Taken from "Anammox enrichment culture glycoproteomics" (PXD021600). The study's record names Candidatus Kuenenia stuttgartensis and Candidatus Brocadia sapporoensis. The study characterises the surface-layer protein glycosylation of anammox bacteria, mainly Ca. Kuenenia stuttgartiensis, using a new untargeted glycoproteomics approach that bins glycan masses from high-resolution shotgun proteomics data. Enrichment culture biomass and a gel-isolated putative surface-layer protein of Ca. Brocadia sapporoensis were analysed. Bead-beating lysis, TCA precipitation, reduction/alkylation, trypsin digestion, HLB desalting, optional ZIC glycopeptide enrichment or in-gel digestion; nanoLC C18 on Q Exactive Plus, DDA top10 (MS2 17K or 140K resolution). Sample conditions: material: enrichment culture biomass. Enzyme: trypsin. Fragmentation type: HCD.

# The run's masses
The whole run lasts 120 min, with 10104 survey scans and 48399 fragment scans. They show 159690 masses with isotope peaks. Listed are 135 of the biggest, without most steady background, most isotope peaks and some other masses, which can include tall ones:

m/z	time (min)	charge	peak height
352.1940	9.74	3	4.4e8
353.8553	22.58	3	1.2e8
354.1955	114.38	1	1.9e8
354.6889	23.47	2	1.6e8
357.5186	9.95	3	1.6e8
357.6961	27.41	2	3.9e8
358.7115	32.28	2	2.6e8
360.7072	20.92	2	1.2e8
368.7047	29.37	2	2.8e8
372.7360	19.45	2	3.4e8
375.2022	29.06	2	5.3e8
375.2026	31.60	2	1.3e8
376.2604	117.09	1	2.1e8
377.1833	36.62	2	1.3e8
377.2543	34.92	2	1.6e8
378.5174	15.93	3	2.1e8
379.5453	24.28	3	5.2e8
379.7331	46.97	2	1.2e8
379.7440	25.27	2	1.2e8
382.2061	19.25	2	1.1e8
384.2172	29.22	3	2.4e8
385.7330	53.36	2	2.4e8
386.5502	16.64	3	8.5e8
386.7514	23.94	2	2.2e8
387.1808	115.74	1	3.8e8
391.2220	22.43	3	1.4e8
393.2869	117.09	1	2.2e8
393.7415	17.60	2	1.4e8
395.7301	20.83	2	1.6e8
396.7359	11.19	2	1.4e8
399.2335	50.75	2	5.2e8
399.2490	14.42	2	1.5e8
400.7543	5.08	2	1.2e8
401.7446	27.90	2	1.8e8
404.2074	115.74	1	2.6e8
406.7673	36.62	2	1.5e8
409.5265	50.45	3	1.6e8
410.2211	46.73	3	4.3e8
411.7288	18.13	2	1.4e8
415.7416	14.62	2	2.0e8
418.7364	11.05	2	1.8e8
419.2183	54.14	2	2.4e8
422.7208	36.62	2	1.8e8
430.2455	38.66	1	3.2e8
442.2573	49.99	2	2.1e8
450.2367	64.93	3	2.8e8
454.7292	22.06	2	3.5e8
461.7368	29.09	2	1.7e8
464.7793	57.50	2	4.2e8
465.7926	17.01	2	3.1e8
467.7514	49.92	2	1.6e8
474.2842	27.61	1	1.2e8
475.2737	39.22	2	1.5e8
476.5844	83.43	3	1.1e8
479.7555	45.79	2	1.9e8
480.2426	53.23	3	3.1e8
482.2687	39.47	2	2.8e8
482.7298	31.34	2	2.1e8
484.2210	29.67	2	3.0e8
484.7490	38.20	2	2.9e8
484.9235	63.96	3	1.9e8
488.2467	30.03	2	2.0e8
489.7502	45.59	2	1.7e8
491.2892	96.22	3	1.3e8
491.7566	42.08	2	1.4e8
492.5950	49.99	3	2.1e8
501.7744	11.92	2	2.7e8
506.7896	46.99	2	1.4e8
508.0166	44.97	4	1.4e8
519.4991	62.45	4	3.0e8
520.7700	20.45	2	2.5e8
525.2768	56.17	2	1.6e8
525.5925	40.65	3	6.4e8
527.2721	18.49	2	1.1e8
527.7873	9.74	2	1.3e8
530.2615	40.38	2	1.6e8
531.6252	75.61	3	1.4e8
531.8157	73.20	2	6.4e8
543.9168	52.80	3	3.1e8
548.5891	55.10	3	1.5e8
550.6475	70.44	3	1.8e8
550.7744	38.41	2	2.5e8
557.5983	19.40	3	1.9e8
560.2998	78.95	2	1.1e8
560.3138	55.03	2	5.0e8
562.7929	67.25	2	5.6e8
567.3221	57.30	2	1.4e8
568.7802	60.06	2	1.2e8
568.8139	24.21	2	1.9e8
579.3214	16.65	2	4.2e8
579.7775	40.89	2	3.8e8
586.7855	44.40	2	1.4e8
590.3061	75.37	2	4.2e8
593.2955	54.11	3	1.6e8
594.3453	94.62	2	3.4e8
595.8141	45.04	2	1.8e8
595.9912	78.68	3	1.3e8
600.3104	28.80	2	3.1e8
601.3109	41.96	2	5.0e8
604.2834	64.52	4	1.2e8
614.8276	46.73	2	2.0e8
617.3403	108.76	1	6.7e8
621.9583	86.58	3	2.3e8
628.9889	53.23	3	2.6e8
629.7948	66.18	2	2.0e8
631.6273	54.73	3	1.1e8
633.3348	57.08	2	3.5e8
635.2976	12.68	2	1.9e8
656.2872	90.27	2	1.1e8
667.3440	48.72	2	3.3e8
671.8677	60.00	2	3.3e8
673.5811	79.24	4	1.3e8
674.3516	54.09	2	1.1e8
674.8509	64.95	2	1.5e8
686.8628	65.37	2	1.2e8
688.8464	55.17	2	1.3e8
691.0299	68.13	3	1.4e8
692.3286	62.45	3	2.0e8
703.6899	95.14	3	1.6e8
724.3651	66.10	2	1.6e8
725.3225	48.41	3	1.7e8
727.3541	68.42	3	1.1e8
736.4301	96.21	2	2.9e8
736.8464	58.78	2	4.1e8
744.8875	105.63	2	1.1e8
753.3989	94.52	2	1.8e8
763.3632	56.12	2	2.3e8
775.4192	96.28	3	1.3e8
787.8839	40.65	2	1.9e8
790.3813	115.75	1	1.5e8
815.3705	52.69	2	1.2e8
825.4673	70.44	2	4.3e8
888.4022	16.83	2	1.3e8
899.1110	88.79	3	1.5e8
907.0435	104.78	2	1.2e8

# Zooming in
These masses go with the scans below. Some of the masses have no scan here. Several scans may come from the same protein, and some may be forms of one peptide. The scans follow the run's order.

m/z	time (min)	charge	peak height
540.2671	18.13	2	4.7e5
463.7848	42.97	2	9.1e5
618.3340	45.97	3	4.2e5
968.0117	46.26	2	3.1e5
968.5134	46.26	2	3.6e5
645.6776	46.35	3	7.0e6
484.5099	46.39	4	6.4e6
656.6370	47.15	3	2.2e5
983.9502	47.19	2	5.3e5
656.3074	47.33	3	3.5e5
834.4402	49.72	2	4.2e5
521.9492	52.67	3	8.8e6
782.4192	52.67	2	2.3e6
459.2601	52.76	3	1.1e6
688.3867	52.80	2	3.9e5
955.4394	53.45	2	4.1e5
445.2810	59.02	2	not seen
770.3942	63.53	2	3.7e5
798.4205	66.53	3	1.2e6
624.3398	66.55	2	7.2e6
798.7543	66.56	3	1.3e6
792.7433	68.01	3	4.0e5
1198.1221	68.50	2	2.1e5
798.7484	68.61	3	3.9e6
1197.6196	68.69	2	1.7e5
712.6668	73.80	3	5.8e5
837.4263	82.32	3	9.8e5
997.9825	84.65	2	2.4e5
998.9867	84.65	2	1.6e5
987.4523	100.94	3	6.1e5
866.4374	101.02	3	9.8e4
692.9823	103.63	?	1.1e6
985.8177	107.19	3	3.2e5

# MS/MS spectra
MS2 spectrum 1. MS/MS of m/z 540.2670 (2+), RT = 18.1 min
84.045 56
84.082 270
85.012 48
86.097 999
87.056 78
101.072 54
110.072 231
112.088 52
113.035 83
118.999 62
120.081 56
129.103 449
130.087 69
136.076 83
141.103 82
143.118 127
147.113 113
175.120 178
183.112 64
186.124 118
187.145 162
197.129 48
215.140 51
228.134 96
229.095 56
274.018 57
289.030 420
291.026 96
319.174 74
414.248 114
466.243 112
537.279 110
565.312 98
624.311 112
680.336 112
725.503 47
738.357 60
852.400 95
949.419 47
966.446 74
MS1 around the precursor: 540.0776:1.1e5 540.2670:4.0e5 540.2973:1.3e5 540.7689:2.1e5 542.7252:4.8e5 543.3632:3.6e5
Peak labels: y1+ +R (175.120); y3+ +SG (319.174); y4+ +F (466.243); y5+ +A (537.279); y6+ +S (624.311); y7+ +N (738.357); y8+ +N (852.400); y9+ +N (966.446); b2+ +IN (228.134); y9-NH3+ (949.419); Imm-L/I (86.097); Imm-N (87.056); Imm-R-NH3 (112.088); Imm-F (120.081)
Call: INNNSAFSGR [very high]
Source protein: Fibronectin type-III domain-containing protein (kuste4424, Q1Q596, Kuenenia stuttgartiensis)

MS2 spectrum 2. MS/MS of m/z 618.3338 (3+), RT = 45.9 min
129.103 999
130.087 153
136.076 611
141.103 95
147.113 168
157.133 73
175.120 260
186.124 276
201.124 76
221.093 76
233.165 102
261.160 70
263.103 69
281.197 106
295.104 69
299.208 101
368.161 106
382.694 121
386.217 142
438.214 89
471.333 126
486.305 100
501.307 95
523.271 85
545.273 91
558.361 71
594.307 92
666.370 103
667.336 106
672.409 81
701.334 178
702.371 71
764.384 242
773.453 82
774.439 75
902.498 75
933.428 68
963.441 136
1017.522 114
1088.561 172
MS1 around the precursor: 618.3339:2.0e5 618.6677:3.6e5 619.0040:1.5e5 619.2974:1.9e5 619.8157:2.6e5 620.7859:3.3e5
Peak labels: y1+ +K (147.113); y4+ +PVK (471.333); y5+ +S (558.361); y6+ +N (672.409); y7+ +T (773.453); y8+ +E (902.498); y9+ +D (1017.522); y10+ +A (1088.561); b2+ +GK (186.124); b3+ +I (299.208); b6+ +FGY (666.370); y1-H2O+ (129.103); y1-NH3+ (130.087); y12-NH3++ (667.336); b3-H2O+ (281.197); b3-H2O++ (141.103); int. GY (221.093); int. IF-CO (233.165); int. IF (261.160); int. FGY (368.161); Imm-Y (136.076)
Call: GKIFGYVADETNSPVKK [very high]
Source protein: Fibronectin type-III domain-containing protein (kuste4424, Q1Q596, Kuenenia stuttgartiensis)

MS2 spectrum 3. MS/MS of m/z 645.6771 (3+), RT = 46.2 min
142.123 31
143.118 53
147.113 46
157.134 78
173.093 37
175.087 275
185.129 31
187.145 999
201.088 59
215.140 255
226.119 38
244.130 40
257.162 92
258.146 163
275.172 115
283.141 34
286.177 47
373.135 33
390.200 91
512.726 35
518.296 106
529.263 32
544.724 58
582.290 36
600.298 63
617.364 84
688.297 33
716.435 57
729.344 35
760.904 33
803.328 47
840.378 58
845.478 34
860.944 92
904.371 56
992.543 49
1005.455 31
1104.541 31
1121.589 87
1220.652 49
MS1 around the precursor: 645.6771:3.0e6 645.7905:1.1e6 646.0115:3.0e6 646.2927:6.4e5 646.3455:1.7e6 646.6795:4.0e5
Peak labels: y1+ +K (147.113); y2+ +Q (275.172); y3+ +D (390.200); y4+ +K (518.296); y5+ +V (617.364); y6+ +V (716.435); y7+ +E (845.478); y8+ +F (992.543); y9+ +E (1121.589); y10+ +V (1220.652); y13++ +GDK (760.904); y15++ +AE (860.944); b2+ +TL (215.140); b3+ +A (286.177); y2-H2O+ (257.162); y2-NH3+ (258.146); a2+ (187.145); int. LA-CO (157.134); int. AE-CO (173.093); int. LA (185.129); int. AE (201.088); int. DK (244.130); int. AEGD (373.135)
Call: TLAEGDKVEFEVVKDQK [very high]
Source protein: DNA-binding transcriptional repressor (cspA, Q1Q6A7, Kuenenia stuttgartiensis)

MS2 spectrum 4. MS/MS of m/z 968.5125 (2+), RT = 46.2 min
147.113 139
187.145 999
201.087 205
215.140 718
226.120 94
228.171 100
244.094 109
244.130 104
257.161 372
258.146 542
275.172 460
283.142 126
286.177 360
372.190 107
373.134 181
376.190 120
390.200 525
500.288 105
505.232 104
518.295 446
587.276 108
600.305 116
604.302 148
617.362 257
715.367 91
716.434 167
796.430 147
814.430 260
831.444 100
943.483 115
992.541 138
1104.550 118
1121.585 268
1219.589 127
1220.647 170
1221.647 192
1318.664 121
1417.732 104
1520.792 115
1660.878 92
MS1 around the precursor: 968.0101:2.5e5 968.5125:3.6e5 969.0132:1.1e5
Peak labels: y1+ +K (147.113); y2+ +Q (275.172); y3+ +D (390.200); y4+ +K (518.295); y5+ +V (617.362); y6+ +V (716.434); y8+ +FE (992.541); y9+ +E (1121.585); y10+ +V (1220.647); y13+ +GDK (1520.792); b2+ +TL (215.140); b3+ +A (286.177); b6+ +EGD (587.276); b7+ +K (715.367); b8+ +V (814.430); b9+ +E (943.483); b11+ +FE (1219.589); b12+ +V (1318.664); b13+ +V (1417.732); y2-H2O+ (257.161); y2-NH3+ (258.146); y3-H2O+ (372.190); y4-H2O+ (500.288); y9-NH3+ (1104.550); b8-H2O+ (796.430); a2+ (187.145); int. AE (201.087); int. KV (228.171); int. DQ (244.094); int. DK (244.130); int. AEGD (373.134); int. VEF (376.190); int. VEFE (505.232); y10+ M+1 (1221.647)
Call: TLAEGDKVEFEVVKDQK picked at isotope +1 [very high]
Source protein: DNA-binding transcriptional repressor (cspA, Q1Q6A7, Kuenenia stuttgartiensis)

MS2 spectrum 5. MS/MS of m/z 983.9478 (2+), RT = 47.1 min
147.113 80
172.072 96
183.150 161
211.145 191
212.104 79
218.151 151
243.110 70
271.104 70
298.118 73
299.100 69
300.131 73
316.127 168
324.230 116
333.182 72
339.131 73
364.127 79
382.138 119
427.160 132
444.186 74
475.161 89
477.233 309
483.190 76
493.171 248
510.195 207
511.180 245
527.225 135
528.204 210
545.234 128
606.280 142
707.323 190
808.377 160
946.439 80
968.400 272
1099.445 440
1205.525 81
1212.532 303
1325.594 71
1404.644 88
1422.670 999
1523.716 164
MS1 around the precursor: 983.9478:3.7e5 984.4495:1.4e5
Peak labels: y1+ +K (147.113); y2+ +A (218.151); y3+ +D (333.182); y5+ +GS (477.233); y6+ +E (606.280); y7+ +T (707.323); y8+ +T (808.377); y9+ +C(cam) (968.400); y10+ +M (1099.445); y11+ +I (1212.532); y13+ +PI (1422.670); y14+ +T (1523.716); b4+ (316.127); b5+ +Q (444.186); b6+ +T (545.234); y13-H2O+ (1404.644); y18-H2O++ (946.439); b4-H2O+ (298.118); b4-NH3+ (299.100); b5-NH3+ (427.160); b6-H2O+ (527.225); b6-NH3+ (528.204); int. GN (172.072); int. PI-CO (183.150); int. PI (211.145); int. NQ (243.110); int. GNQ (300.131); int. PII (324.230)
Call: GSGNQTPIIMC(cam)TTEGSDAK [very high]
Source protein: Chemotaxis protein CheY-like protein (cheY, Q1PXM5, Kuenenia stuttgartiensis)

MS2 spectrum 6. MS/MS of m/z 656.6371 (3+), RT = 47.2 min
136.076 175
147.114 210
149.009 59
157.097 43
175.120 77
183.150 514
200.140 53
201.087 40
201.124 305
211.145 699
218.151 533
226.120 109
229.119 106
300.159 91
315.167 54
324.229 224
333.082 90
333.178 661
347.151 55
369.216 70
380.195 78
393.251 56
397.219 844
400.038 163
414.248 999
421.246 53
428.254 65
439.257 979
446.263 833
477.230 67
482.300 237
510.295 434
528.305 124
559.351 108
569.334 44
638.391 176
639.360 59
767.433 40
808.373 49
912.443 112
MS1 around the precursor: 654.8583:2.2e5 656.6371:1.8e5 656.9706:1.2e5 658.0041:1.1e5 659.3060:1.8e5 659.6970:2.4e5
Peak labels: y1+ +K (147.114); y2+ +A (218.151); y3+ +D (333.178); y5+ +GS (477.230); y8+ +TTE (808.373); y2-H2O+ (200.140); y2-NH3+ (201.124); y3-H2O+ (315.167)
Call: GSGNQTPIIMC(cam)TTEGSDAK picked at isotope +1 [moderate]
Source protein: Chemotaxis protein CheY-like protein (cheY, Q1PXM5, Kuenenia stuttgartiensis), if the peptide is right

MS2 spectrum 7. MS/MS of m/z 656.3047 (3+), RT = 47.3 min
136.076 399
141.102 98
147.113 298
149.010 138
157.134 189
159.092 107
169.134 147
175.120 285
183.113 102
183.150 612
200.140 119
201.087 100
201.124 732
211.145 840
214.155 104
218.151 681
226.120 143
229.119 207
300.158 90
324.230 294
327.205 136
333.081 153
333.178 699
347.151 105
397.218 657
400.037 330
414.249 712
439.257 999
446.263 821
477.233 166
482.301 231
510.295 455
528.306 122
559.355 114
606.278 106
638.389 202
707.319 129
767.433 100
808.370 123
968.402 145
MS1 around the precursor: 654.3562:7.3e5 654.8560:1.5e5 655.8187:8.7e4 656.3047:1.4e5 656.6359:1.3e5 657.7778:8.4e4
The same neutral mass as scan 5, at another charge and at about the same time. Recurring here: scan 5's y1+, y2+, y3+, y5+, y6+, y7+, y8+ and y9+.
Peak labels: y1+ +K (147.113); y2+ +A (218.151); y3+ +D (333.178); y5+ +GS (477.233); y6+ +E (606.278); y7+ +T (707.319); y8+ +T (808.370); y9+ +C(cam) (968.402); y2-H2O+ (200.140); y2-NH3+ (201.124); int. PII (324.230)
Call: GSGNQTPIIMC(cam)TTEGSDAK [high]
Source protein: Chemotaxis protein CheY-like protein (cheY, Q1PXM5, Kuenenia stuttgartiensis)

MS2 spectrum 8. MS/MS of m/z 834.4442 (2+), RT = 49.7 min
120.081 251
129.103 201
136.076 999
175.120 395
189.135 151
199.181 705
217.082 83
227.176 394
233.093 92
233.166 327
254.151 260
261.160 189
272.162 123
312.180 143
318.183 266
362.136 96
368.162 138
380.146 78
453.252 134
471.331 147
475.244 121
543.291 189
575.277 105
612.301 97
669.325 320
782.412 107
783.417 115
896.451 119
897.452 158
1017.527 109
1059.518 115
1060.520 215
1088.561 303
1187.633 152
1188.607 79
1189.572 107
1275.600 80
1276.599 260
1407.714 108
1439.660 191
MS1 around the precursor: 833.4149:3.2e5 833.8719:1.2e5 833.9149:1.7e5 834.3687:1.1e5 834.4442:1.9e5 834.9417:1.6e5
Relative to scan 2, the neutral mass is about 185.11 Da lighter. Recurring here: scan 2's y4+, y9+ and y10+.
Peak labels: y4+ (471.331); y9+ (1017.527); y10+ +A (1088.561); y11+ +V (1187.633); y13+ +GY (1407.714); b2+ +IF (261.160); b3+ +G (318.183); y1-H2O+ (129.103); b12-H2O+ (1276.599); a2+ (233.166); int. FGY (368.162); Imm-F (120.081); Imm-Y (136.076)
Call: IFGYVADETNSPVKK [high]
Source protein: Fibronectin type-III domain-containing protein (kuste4424, Q1Q596, Kuenenia stuttgartiensis)
Further peaks fit a co-eluting peptide: LLYSEYNIGHYHR [z=2] - y1+ (175.120); b2+ (227.176); y2+ (312.180); y3+ (475.244); y4+ (612.301); y5+ (669.325); y6+ (782.412); y7+ (896.451); y8+ (1059.518); y10+ (1275.600)

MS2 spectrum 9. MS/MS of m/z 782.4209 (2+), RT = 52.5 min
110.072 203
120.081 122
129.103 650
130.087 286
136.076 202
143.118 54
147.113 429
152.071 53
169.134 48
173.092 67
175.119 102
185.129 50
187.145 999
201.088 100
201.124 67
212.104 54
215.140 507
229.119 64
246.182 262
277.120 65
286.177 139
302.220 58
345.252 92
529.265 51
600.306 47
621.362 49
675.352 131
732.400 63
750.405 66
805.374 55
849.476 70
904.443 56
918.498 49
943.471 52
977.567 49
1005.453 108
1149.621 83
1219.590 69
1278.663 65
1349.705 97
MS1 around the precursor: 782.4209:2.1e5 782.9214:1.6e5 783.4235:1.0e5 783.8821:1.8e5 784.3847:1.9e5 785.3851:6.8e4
Against scan 3, this peptide measures about 371.18 Da lighter. The peaks in common include that scan's b2+, b3+ and y1+. Moved by the same mass: that scan's y5+ to 246.182 (y2+ here), y6+ to 345.252 (y3+ here), y8+ to 621.362 (y5+ here), y9+ to 750.405 (y6+ here), y10+ to 849.476 (y7+ here).
Peak labels: y1+ +K (147.113); y2+ +V (246.182); y3+ +V (345.252); y5+ +FE (621.362); y6+ +E (750.405); y7+ +V (849.476); y8+ +K (977.567); y10+ +GD (1149.621); y11+ +E (1278.663); y12+ +A (1349.705); y12++ (675.352); b2+ +TL (215.140); b3+ +A (286.177); b9+ (943.471); b11+ +FE (1219.590); y1-H2O+ (129.103); y1-NH3+ (130.087); y6-H2O+ (732.400); a2+ (187.145); int. AE-CO (173.092); int. LA (185.129); int. AE (201.088); int. VE-CO (201.124); int. VE (229.119); int. EF (277.120); Imm-F (120.081)
Call: TLAEGDKVEFEVVK [very high]
Source protein: DNA-binding transcriptional repressor (cspA, Q1Q6A7, Kuenenia stuttgartiensis)

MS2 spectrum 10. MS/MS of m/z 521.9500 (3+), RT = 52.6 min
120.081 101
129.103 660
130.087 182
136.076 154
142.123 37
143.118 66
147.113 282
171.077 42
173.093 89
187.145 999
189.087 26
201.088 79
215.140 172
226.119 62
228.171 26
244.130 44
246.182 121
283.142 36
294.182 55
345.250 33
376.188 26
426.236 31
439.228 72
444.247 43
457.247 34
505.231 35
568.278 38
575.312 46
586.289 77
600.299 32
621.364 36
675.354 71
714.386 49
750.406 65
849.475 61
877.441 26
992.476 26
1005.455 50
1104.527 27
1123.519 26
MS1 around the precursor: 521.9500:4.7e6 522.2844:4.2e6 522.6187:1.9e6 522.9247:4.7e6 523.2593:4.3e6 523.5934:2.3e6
The same neutral mass as scan 9, at another charge and at about the same time. The peaks in common include that scan's b2+, y1+, y2+, y3+, y5+, y6+, y7+ and y12++.
Peak labels: y1+ +K (147.113); y2+ +V (246.182); y3+ +V (345.250); y5+ +FE (621.364); y6+ +E (750.406); y7+ +V (849.475); y10++ +GDK (575.312); y12++ +AE (675.354); b2+ +TL (215.140); y1-H2O+ (129.103); y1-NH3+ (130.087); y2-H2O+ (228.171); a2+ (187.145); int. AE-CO (173.093); int. AE (201.088); int. DK (244.130); int. VEF (376.188); int. VEFE (505.231); Imm-F (120.081)
Call: TLAEGDKVEFEVVK [very high]
Source protein: DNA-binding transcriptional repressor (cspA, Q1Q6A7, Kuenenia stuttgartiensis)
Further peaks fit a co-eluting peptide: TDKVMDYKEYFK [z=3] - y2+ (294.182); b4+ (444.247); y3+ (457.247); y4+ (586.289); y5+ (714.386); y7+ (992.476); y8+ (1123.519)

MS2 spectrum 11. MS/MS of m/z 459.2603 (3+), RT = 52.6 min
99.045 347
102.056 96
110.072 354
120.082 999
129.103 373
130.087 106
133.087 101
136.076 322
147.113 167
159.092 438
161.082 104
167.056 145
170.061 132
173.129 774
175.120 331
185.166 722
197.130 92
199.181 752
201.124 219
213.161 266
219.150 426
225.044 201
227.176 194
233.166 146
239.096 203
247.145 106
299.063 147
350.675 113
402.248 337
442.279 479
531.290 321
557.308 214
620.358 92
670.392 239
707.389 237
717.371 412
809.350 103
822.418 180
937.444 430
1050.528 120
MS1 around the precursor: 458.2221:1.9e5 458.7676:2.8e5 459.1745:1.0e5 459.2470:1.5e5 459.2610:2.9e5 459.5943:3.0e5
Peak labels: y1+ +K (147.113); y5+ (620.358); y6+ +S (707.389); y7+ +D (822.418); y8+ +D (937.444); y9+ +I (1050.528); b2+ +VL (213.161); y1-H2O+ (129.103); y1-NH3+ (130.087); a2+ (185.166)
Call: VLIIDDSSVMRK [very high]
Source protein: Chemotaxis protein CheY-like protein (cheY, Q1PXM5, Kuenenia stuttgartiensis)

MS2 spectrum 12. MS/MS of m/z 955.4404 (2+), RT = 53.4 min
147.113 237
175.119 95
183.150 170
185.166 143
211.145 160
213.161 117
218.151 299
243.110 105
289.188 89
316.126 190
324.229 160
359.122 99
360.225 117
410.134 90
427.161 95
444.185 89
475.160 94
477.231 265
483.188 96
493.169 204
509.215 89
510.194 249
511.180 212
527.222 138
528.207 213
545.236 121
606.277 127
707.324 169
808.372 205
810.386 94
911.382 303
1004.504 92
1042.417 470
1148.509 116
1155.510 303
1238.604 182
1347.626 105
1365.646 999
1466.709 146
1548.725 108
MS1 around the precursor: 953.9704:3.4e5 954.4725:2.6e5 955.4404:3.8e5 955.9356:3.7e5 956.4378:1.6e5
Compared with scan 5, the neutral mass is about 57.01 Da lighter. Shared peaks include that scan's b5+, b6+, y1+, y2+, y5+, y6+, y7+ and y8+. Moved by the same mass: that scan's y9+ to 911.382, y10+ to 1042.417, y11+ to 1155.510, y13+ to 1365.646.
Peak labels: y1+ +K (147.113); y2+ +A (218.151); y5+ +GSD (477.231); y6+ +E (606.277); y7+ +T (707.324); y8+ +T (808.372); y9+ +C (911.382); y10+ +M (1042.417); y11+ +I (1155.510); y13+ +PI (1365.646); b4+ (316.126); b5+ +Q (444.185); b6+ +T (545.236); y13-H2O+ (1347.626); b5-NH3+ (427.161); b6-H2O+ (527.222); b6-NH3+ (528.207); int. PI-CO (183.150); int. PI (211.145); int. NQ (243.110); int. PII (324.229)
Call: GSGNQTPIIMCTTEGSDAK [very high]
Source protein: Chemotaxis protein CheY-like protein (cheY, Q1PXM5, Kuenenia stuttgartiensis)

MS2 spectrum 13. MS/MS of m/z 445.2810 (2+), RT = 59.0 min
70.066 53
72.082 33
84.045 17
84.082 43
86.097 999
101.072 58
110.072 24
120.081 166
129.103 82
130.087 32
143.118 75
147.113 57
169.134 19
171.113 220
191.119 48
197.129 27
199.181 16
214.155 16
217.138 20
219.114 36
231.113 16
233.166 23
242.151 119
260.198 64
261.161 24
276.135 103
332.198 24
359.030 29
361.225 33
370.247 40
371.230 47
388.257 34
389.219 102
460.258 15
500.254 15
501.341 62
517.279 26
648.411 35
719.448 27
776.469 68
Peak labels: y1+ +K (147.113); y2+ +I (260.198); y3+ +Q (388.257); y4+ +L (501.341); y5+ +F (648.411); y6+ +A (719.448); y7+ +G (776.469); b2+ +LG (171.113); b3+ +A (242.151); b4+ +F (389.219); y1-H2O+ (129.103); y1-NH3+ (130.087); y3-H2O+ (370.247); y3-NH3+ (371.230); a2+ (143.118); a3+ (214.155); a4+ (361.225); int. AF-CO (191.119); int. AF (219.114); int. FL-CO (233.166); int. FL (261.161); int. GAF (276.135); int. AFL (332.198); int. AFLQ (460.258); Imm-Q-NH3 (84.045); Imm-K-NH3 (84.082); Imm-L/I (86.097); Imm-Q (101.072); Imm-F (120.081)
Call: LGAFLQIK [very high]
Source protein: Chemotaxis protein CheY-like protein (cheY, Q1PXM5, Kuenenia stuttgartiensis)

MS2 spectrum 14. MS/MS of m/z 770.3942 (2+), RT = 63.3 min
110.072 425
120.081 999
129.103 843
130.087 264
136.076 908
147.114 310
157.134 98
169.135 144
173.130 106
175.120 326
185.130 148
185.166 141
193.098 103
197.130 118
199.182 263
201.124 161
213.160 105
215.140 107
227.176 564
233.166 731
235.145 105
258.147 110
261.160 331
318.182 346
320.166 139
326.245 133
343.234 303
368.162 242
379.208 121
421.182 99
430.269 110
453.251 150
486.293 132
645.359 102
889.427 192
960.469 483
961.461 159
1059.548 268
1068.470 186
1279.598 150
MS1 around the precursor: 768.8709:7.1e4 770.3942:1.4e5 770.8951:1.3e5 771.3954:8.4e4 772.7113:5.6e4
Compared with scan 8, the neutral mass is about 128.10 Da lighter. Shared peaks include scan 8's b2+ and b3+. Shifted by that mass: that scan's y4+ to 343.234 (y3+ here), y9+ to 889.427 (y8+ here), y10+ to 960.469 (y9+ here), y11+ to 1059.548 (y10+ here).
Peak labels: y1+ +K (147.114); y3+ +PV (343.234); y4+ +S (430.269); y6+ +TN (645.359); y8+ +DE (889.427); y9+ +A (960.469); y10+ +V (1059.548); b2+ +IF (261.160); b3+ +G (318.182); y1-H2O+ (129.103); y1-NH3+ (130.087); a2+ (233.166); int. PV-CO (169.135); int. PV (197.130); int. FGY (368.162); Imm-F (120.081); Imm-Y (136.076)
Call: IFGYVADETNSPVK [very high]
Source protein: Fibronectin type-III domain-containing protein (kuste4424, Q1Q596, Kuenenia stuttgartiensis)

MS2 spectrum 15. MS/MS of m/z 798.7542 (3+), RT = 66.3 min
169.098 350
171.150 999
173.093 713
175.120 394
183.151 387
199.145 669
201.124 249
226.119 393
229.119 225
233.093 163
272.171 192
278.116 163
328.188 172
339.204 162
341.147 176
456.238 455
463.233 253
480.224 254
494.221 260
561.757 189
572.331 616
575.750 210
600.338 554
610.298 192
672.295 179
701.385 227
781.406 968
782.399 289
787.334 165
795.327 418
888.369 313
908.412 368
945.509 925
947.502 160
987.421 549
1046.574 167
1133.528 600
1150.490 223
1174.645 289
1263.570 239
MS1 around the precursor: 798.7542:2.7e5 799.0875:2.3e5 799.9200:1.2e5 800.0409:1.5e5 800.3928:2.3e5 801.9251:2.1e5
Peak labels: y5+ (600.338); y6+ +T (701.385); y8+ +PF (945.509); y10+ +TK (1174.645); b2+ +VV (199.145); b3+ +E (328.188); a2+ (171.150); int. PDQ (341.147)
Call: VVEATGSGANGYITKPFTPDQLK picked at isotope +1 [high]
Source protein: Chemotaxis protein CheY-like protein (cheY, Q1PXM5, Kuenenia stuttgartiensis)

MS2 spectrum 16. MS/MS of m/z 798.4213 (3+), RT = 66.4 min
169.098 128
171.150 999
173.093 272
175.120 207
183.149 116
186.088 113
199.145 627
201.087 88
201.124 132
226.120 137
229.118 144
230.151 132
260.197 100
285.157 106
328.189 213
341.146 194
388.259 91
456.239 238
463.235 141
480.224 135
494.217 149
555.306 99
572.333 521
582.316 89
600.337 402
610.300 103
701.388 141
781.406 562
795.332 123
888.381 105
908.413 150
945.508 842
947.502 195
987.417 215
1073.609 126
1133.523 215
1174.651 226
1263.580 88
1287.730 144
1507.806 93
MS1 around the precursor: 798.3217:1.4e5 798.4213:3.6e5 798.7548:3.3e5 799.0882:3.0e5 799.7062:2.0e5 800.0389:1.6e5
Peak labels: y2+ +LK (260.197); y3+ +Q (388.259); y5+ +PD (600.337); y6+ +T (701.388); y8+ +PF (945.508); y9+ +K (1073.609); y10+ +T (1174.651); y11+ +I (1287.730); y13+ +GY (1507.806); y18++ (947.502); b2+ +VV (199.145); b3+ +E (328.189); a2+ (171.150); int. AT (173.093); int. AN (186.088); int. EA (201.087); int. VE-CO (201.124); int. VE (229.118); int. TK (230.151); int. PDQ (341.146)
Call: VVEATGSGANGYITKPFTPDQLK [very high]
Source protein: Chemotaxis protein CheY-like protein (cheY, Q1PXM5, Kuenenia stuttgartiensis)

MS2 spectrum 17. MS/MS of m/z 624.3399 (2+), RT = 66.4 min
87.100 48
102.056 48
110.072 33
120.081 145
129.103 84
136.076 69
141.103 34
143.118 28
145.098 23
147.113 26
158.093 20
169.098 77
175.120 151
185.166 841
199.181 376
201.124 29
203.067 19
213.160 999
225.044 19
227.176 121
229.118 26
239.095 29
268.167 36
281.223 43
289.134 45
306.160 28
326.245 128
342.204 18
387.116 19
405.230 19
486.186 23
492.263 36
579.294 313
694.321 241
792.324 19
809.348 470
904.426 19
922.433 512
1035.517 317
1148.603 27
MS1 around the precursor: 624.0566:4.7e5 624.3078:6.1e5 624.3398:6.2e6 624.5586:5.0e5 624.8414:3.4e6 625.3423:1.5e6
Against scan 11, the neutral mass is about 128.09 Da lighter. Recurring here: that scan's b2+. Shifted by that mass: scan 11's y5+ to 492.263 (y4+ here), y6+ to 579.294 (y5+ here), y7+ to 694.321 (y6+ here), y8+ to 809.348 (y7+ here), y9+ to 922.433 (y8+ here).
Peak labels: y1+ +R (175.120); y2+ +M (306.160); y3+ +V (405.230); y4+ +S (492.263); y5+ +S (579.294); y6+ +D (694.321); y7+ +D (809.348); y8+ +I (922.433); y9+ +I (1035.517); y10+ +L (1148.603); b2+ +VL (213.160); b3+ +I (326.245); y1-NH3+ (158.093); y2-NH3+ (289.134); y7-NH3+ (792.324); y8-H2O+ (904.426); a2+ (185.166); int. LI-CO (199.181); int. ID-CO (201.124); int. DS (203.067); int. LI (227.176); int. ID (229.118); int. IID (342.204)
Call: VLIIDDSSVMR [very high]
Source protein: Chemotaxis protein CheY-like protein (cheY, Q1PXM5, Kuenenia stuttgartiensis)

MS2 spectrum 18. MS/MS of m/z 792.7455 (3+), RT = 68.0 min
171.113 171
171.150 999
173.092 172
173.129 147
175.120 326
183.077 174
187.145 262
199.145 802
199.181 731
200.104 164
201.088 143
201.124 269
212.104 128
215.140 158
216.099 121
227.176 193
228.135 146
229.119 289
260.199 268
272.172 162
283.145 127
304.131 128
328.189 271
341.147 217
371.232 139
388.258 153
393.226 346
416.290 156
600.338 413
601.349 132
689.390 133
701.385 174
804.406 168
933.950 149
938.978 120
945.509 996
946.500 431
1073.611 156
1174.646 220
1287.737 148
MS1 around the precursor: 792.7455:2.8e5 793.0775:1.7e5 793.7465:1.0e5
Against scan 16, the neutral mass is about 17.03 Da lighter. The peaks in common include that scan's y2+, y3+, y5+, y6+, y8+, y9+, y10+ and y11+. Moved by the same mass, divided by the ion's charge: that scan's y18++ to 938.978.
Peak labels: y2+ +LK (260.199); y3+ +Q (388.258); y5+ +PD (600.338); y6+ +T (701.385); y8+ +PF (945.509); y9+ +K (1073.611); y10+ +T (1174.646); y11+ +I (1287.737); y18++ (938.978); b2+ +VV (199.145); b3+ +E (328.189); y3-NH3+ (371.232); a2+ (171.150); int. AT (173.092); int. EA-H2O (183.077); int. IT-CO (187.145); int. EA (201.088); int. VE-CO (201.124); int. IT (215.140); int. SGA (216.099); int. VE (229.119); int. PDQ (341.147)
Call: VVEATGSGAN(-nh3)GYITKPFTPDQLK [moderate]
Source protein: Chemotaxis protein CheY-like protein (cheY, Q1PXM5, Kuenenia stuttgartiensis), if the peptide is right

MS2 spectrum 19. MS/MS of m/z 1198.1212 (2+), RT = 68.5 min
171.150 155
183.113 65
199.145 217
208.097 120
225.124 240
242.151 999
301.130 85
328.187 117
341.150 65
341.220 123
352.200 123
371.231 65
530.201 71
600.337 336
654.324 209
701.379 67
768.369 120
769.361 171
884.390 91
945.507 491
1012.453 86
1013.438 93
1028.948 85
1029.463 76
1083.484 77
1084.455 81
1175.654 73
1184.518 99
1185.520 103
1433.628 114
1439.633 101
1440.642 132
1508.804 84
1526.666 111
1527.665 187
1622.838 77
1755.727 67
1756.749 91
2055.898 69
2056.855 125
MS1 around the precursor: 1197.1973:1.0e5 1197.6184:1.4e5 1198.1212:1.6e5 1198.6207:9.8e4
Peak labels: y5+ (600.337); y6+ +T (701.379); y8+ +PF (945.507); y14+ (1622.838); b2+ +VV (199.145); b3+ +E (328.187); y3-NH3+ (371.231); a2+ (171.150)
Call: VVEATGSGAN(deam)GYITKPFTPDQLK picked at isotope +1 [high]
Source protein: Chemotaxis protein CheY-like protein (cheY, Q1PXM5, Kuenenia stuttgartiensis)

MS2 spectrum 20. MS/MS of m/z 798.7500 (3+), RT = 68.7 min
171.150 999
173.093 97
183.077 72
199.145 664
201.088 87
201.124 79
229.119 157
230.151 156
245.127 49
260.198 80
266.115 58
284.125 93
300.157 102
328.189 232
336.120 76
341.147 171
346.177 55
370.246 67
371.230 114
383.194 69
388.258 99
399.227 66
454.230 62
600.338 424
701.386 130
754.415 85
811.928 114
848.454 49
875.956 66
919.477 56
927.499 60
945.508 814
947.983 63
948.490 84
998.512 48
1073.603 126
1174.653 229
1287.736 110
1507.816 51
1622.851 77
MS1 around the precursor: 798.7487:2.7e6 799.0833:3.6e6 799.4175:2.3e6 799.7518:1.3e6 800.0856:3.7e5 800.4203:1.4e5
Compared with scan 16, the neutral mass is about 0.99 Da heavier. Recurring here: scan 16's y3+, y5+, y6+, y8+, y9+, y10+, y11+ and y13+. Shifted by that mass, divided by the ion's charge: scan 16's y18++ to 947.983.
Peak labels: y2+ +LK (260.198); y3+ +Q (388.258); y5+ +PD (600.338); y6+ +T (701.386); y7+ +F (848.454); y8+ +P (945.508); y9+ +K (1073.603); y10+ +T (1174.653); y11+ +I (1287.736); y13+ +GY (1507.816); y13++ (754.415); y14+ +N(deam) (1622.851); y14++ (811.928); y16++ +GA (875.956); y17++ +S (919.477); y18++ +G (947.983); y19++ +T (998.512); b2+ +VV (199.145); b3+ +E (328.189); b4+ +A (399.227); y3-H2O+ (370.246); y3-NH3+ (371.230); y8-H2O+ (927.499); a2+ (171.150); int. AT (173.093); int. EA-H2O (183.077); int. EA (201.088); int. VE-CO (201.124); int. VE (229.119); int. TK (230.151); int. PF (245.127); int. VEA (300.157); int. N(deam)GY (336.120); int. PDQ (341.147); int. PFT (346.177); int. PDQL (454.230); y18++ M+1 (948.490)
Call: VVEATGSGAN(deam)GYITKPFTPDQLK [very high]
Source protein: Chemotaxis protein CheY-like protein (cheY, Q1PXM5, Kuenenia stuttgartiensis)

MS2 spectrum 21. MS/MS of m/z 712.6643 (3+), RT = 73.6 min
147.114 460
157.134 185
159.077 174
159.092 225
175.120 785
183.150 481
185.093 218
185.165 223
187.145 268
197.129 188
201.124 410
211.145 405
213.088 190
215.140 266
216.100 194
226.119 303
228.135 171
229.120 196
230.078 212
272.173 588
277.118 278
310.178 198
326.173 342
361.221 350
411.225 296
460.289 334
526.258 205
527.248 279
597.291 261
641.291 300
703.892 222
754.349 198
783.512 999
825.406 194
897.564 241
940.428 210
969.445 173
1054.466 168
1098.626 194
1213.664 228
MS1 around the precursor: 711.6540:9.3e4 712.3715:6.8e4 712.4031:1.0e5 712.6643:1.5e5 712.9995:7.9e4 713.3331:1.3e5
Peak labels: y1+ +K (147.114); y2+ +Y (310.178); y3+ +T (411.225); y4+ +D (526.258); y5+ +A (597.291); y7+ +LD (825.406); y8+ +D (940.428); y9+ +N (1054.466); b2+ +TN (216.100); b8+ (969.445)
Call: TNKEGYFELNDLDADTYK [very high]
Source protein: Fibronectin type-III domain-containing protein (kuste4424, Q1Q596, Kuenenia stuttgartiensis)

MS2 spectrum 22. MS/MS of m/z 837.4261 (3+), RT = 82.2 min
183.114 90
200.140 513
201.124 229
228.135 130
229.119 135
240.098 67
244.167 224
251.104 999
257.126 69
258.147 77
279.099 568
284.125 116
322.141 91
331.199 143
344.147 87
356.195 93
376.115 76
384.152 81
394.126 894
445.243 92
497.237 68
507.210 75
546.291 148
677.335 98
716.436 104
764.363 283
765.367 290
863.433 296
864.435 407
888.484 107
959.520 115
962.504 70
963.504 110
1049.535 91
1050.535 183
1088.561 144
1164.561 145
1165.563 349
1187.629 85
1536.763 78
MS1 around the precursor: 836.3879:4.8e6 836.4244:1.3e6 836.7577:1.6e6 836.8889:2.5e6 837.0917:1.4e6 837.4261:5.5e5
Peak labels: y7+ (716.436); y9+ +GD (888.484); y10+ +A (959.520); y11+ +E (1088.561); y12+ +V (1187.629); y15+ +DSF (1536.763); b2+ +NI (228.135); b3+ +Q (356.195); y2-NH3+ (201.124); a2+ (200.140)
Call: NIQQSGLMVDSFVEAGDGKEALAK picked at isotope +3 [high]
Source protein: Chemotaxis protein CheY-like protein (cheY, Q1PXM5, Kuenenia stuttgartiensis)

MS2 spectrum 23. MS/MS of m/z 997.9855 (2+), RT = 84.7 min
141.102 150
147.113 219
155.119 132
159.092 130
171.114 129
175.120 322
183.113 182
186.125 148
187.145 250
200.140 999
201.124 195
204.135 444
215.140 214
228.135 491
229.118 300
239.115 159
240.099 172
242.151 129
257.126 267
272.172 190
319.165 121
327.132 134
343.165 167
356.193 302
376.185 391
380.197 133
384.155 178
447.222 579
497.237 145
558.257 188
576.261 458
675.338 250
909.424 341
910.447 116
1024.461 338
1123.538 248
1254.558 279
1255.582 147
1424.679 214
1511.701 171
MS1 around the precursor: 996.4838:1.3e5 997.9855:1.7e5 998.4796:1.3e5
Peak labels: y1+ +K (147.113); y2+ +G (204.135); y3+ +D (319.165); y4+ +G (376.185); y5+ +A (447.222); y6+ +E (576.261); y7+ +V (675.338); y9+ +SF (909.424); y10+ +D (1024.461); y11+ +V (1123.538); y12+ +M (1254.558); y14+ +GL (1424.679); y15+ +S (1511.701); b2+ +NI (228.135); b3+ +Q (356.193); y2-H2O+ (186.125); y6-H2O+ (558.257); a2+ (200.140); int. GL (171.114); int. VE-CO (201.124); int. VE (229.118); int. IQ (242.151); int. QQ (257.126)
Call: NIQQSGLMVDSFVEAGDGK [very high]
Source protein: Chemotaxis protein CheY-like protein (cheY, Q1PXM5, Kuenenia stuttgartiensis)

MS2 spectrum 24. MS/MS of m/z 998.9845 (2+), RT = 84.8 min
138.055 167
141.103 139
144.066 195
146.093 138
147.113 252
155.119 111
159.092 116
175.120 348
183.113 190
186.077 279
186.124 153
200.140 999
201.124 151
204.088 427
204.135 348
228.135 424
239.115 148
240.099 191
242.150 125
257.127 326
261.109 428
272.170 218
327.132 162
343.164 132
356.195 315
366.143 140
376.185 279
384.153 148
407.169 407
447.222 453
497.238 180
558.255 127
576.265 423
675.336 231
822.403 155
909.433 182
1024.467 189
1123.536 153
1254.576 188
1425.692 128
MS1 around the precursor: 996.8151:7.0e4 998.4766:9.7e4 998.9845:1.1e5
Peak labels: y1+ +K (147.113); y2+ +G (204.135); y4+ +GD (376.185); y5+ +A (447.222); y6+ +E (576.265); y7+ +V (675.336); y8+ +F (822.403); y9+ +S (909.433); y10+ +D (1024.467); y11+ +V (1123.536); y12+ +M (1254.576); b2+ +NI (228.135); b3+ +Q (356.195); y2-H2O+ (186.124); y6-H2O+ (558.255); a2+ (200.140); int. IQ (242.150); int. QQ (257.127)
Call: NIQQSGLMVDSFVEAGDGK picked at isotope +2 [very high]
Source protein: Chemotaxis protein CheY-like protein (cheY, Q1PXM5, Kuenenia stuttgartiensis)

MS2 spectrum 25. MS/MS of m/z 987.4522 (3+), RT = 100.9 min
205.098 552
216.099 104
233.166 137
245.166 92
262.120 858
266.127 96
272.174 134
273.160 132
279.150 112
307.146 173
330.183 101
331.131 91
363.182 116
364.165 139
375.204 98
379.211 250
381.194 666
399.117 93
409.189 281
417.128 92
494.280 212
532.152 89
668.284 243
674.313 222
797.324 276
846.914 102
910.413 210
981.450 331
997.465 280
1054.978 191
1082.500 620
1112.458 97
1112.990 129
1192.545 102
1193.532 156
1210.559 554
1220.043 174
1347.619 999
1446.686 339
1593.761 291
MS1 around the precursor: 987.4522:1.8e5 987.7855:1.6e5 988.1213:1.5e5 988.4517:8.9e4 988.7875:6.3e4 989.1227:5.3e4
Peak labels: y3+ +GFR (379.211); y5+ +C(cam)E (668.284); y6+ +E (797.324); y7+ +I (910.413); y8+ +A (981.450); y9+ +T (1082.500); y10+ +Q (1210.559); y11+ +H (1347.619); y11++ (674.313); y12+ +V (1446.686); y13+ +F (1593.761); y14++ +V (846.914); y17++ +GED (997.465); y18++ +N(deam) (1054.978); y21++ +SQD (1220.043); b2+ +GF (205.098); b3+ +G (262.120); b4+ +F (409.189); y10-H2O+ (1192.545); y10-NH3+ (1193.532); a4+ (381.194); int. SQ (216.099); int. HQ (266.127); int. DN(deam)GE (417.128)
Call: GFGFISQDN(deam)GEDVFVHQTAIEC(cam)EGFR [very high]
Source protein: DNA-binding transcriptional repressor (cspA, Q1Q6A7, Kuenenia stuttgartiensis)

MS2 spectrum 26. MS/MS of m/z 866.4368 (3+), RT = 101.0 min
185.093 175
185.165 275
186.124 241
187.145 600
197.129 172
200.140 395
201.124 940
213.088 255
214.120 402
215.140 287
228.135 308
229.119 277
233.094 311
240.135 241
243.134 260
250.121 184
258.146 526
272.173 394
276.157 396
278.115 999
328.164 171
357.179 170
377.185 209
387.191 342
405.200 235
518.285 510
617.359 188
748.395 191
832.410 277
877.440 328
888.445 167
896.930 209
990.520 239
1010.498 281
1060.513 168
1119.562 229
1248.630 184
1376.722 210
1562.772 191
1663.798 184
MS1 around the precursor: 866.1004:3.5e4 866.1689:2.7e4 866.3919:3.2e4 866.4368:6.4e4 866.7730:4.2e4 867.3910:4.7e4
Peak labels: y2+ +EK (276.157); y3+ +E (405.200); y4+ +L (518.285); y5+ +V (617.359); y6+ +M (748.395); y7+ +E (877.440); y8+ +I (990.520); y9+ +E (1119.562); y11+ +EK (1376.722); y13+ +GE (1562.772); y14+ +T (1663.798); y14++ (832.410); y15++ +E (896.930); y17++ +NI (1010.498); b2+ +SI (201.124); y2-H2O+ (258.146); y3-H2O+ (387.191); int. NV-CO (186.124); int. NI-CO (200.140); int. NV (214.120); int. IE-CO (215.140); int. NI (228.135); int. IE (243.134); int. YN-CO (250.121); int. YN (278.115); int. NVN (328.164); int. NIE (357.179); int. YNV (377.185)
Call: SIYNVNIETGEEKEIEMVLEEK picked at isotope +1 [high]
Source protein: Fibronectin type-III domain-containing protein (kuste4424, Q1Q596, Kuenenia stuttgartiensis)

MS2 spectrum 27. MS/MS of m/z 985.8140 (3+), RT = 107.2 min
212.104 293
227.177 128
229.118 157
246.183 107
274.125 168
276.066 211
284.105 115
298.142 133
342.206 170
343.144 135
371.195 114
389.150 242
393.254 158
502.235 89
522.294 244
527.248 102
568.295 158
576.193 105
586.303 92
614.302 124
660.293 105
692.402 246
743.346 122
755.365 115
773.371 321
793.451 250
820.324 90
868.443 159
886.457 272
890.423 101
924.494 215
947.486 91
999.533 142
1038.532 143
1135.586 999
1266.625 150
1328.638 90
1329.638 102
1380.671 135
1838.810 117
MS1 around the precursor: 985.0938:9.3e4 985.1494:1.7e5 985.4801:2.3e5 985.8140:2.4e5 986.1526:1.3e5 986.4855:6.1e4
Peak labels: y2+ +VK (246.183); y3+ +F (393.254); y4+ +E (522.294); y6+ +GI (692.402); y7+ +T (793.451); y8+ +M (924.494); y9+ +N (1038.532); y10+ +P (1135.586); y10++ (568.295); y11+ +M (1266.625); y12+ +N (1380.671); b4+ (371.195); b8+ (773.371); b9+ +L (886.457); b10+ +I (999.533); b6-H2O+ (527.248); b8-H2O+ (755.365); b9-H2O+ (868.443); int. PN (212.104); int. LI (227.177); int. ID (229.118); int. LC(cam) (274.125); int. C(cam)D (276.066); int. IDL (342.206); int. NMP (343.144); int. LC(cam)D (389.150); int. ILC(cam)D (502.235); int. C(cam)DWN (576.193); int. PNMTGI (614.302)
Call: IAADSSIDLILC(cam)DWNMPNMTGIEFVK picked at isotope +2 [very high]
Source protein: Chemotaxis protein CheY-like protein (cheY, Q1PXM5, Kuenenia stuttgartiensis)

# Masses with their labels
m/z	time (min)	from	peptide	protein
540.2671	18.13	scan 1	INNNSAFSGR	Fibronectin type-III domain-containing protein (Q1Q596)
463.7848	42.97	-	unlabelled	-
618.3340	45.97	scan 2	GKIFGYVADETNSPVKK	Fibronectin type-III domain-containing protein (Q1Q596)
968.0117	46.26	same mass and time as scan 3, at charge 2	TLAEGDKVEFEVVKDQK	cspA
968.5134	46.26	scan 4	TLAEGDKVEFEVVKDQK picked at isotope +1	cspA
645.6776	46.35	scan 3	TLAEGDKVEFEVVKDQK	cspA
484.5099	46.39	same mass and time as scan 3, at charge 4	TLAEGDKVEFEVVKDQK	cspA
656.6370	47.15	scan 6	GSGNQTPIIMC(cam)TTEGSDAK picked at isotope +1 (uncertain)	cheY, if the peptide is right
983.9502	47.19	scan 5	GSGNQTPIIMC(cam)TTEGSDAK	cheY
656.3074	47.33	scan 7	GSGNQTPIIMC(cam)TTEGSDAK	cheY
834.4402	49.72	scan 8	IFGYVADETNSPVKK	Fibronectin type-III domain-containing protein (Q1Q596)
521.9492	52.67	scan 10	TLAEGDKVEFEVVK	cspA
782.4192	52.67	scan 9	TLAEGDKVEFEVVK	cspA
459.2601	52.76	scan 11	VLIIDDSSVMRK	cheY
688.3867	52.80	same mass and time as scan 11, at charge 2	VLIIDDSSVMRK	cheY
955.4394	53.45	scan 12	GSGNQTPIIMCTTEGSDAK	cheY
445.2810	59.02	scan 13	LGAFLQIK	cheY
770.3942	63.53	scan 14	IFGYVADETNSPVK	Fibronectin type-III domain-containing protein (Q1Q596)
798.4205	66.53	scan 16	VVEATGSGANGYITKPFTPDQLK	cheY
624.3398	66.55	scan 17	VLIIDDSSVMR	cheY
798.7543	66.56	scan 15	VVEATGSGANGYITKPFTPDQLK picked at isotope +1	cheY
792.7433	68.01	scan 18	VVEATGSGAN(-nh3)GYITKPFTPDQLK (uncertain)	cheY, if the peptide is right
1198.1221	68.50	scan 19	VVEATGSGAN(deam)GYITKPFTPDQLK picked at isotope +1	cheY
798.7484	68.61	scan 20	VVEATGSGAN(deam)GYITKPFTPDQLK	cheY
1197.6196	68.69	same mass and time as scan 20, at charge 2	VVEATGSGAN(deam)GYITKPFTPDQLK	cheY
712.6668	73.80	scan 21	TNKEGYFELNDLDADTYK	Fibronectin type-III domain-containing protein (Q1Q596)
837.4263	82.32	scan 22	NIQQSGLMVDSFVEAGDGKEALAK picked at isotope +3	cheY
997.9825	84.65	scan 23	NIQQSGLMVDSFVEAGDGK	cheY
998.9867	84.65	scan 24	NIQQSGLMVDSFVEAGDGK picked at isotope +2	cheY
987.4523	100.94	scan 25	GFGFISQDN(deam)GEDVFVHQTAIEC(cam)EGFR	cspA
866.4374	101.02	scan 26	SIYNVNIETGEEKEIEMVLEEK picked at isotope +1	Fibronectin type-III domain-containing protein (Q1Q596)
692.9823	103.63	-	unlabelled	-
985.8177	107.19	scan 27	IAADSSIDLILC(cam)DWNMPNMTGIEFVK picked at isotope +2	cheY

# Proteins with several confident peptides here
- Scans 1, 2, 8, 14, 21 and 26: 6 peptides of Fibronectin type-III domain-containing protein (kuste4424, Q1Q596, Kuenenia stuttgartiensis). These scans cover residues 413-422, 956-972, 990-1007 and 1018-1039 of its 1039 residues.
- Scans 3, 4, 9, 10 and 25: 3 peptides of DNA-binding transcriptional repressor (cspA, Q1Q6A7, Kuenenia stuttgartiensis). These scans cover residues 14-56 of its 66 residues.
- Scans 5, 7, 11, 12, 13, 15, 16, 17, 19, 20, 22, 23, 24 and 27: 8 peptides of Chemotaxis protein CheY-like protein (cheY, Q1PXM5, Kuenenia stuttgartiensis). These scans cover residues 4-15, 20-69, 73-114 and 117-124 of its 124 residues. Scans 6 and 18 may belong here too.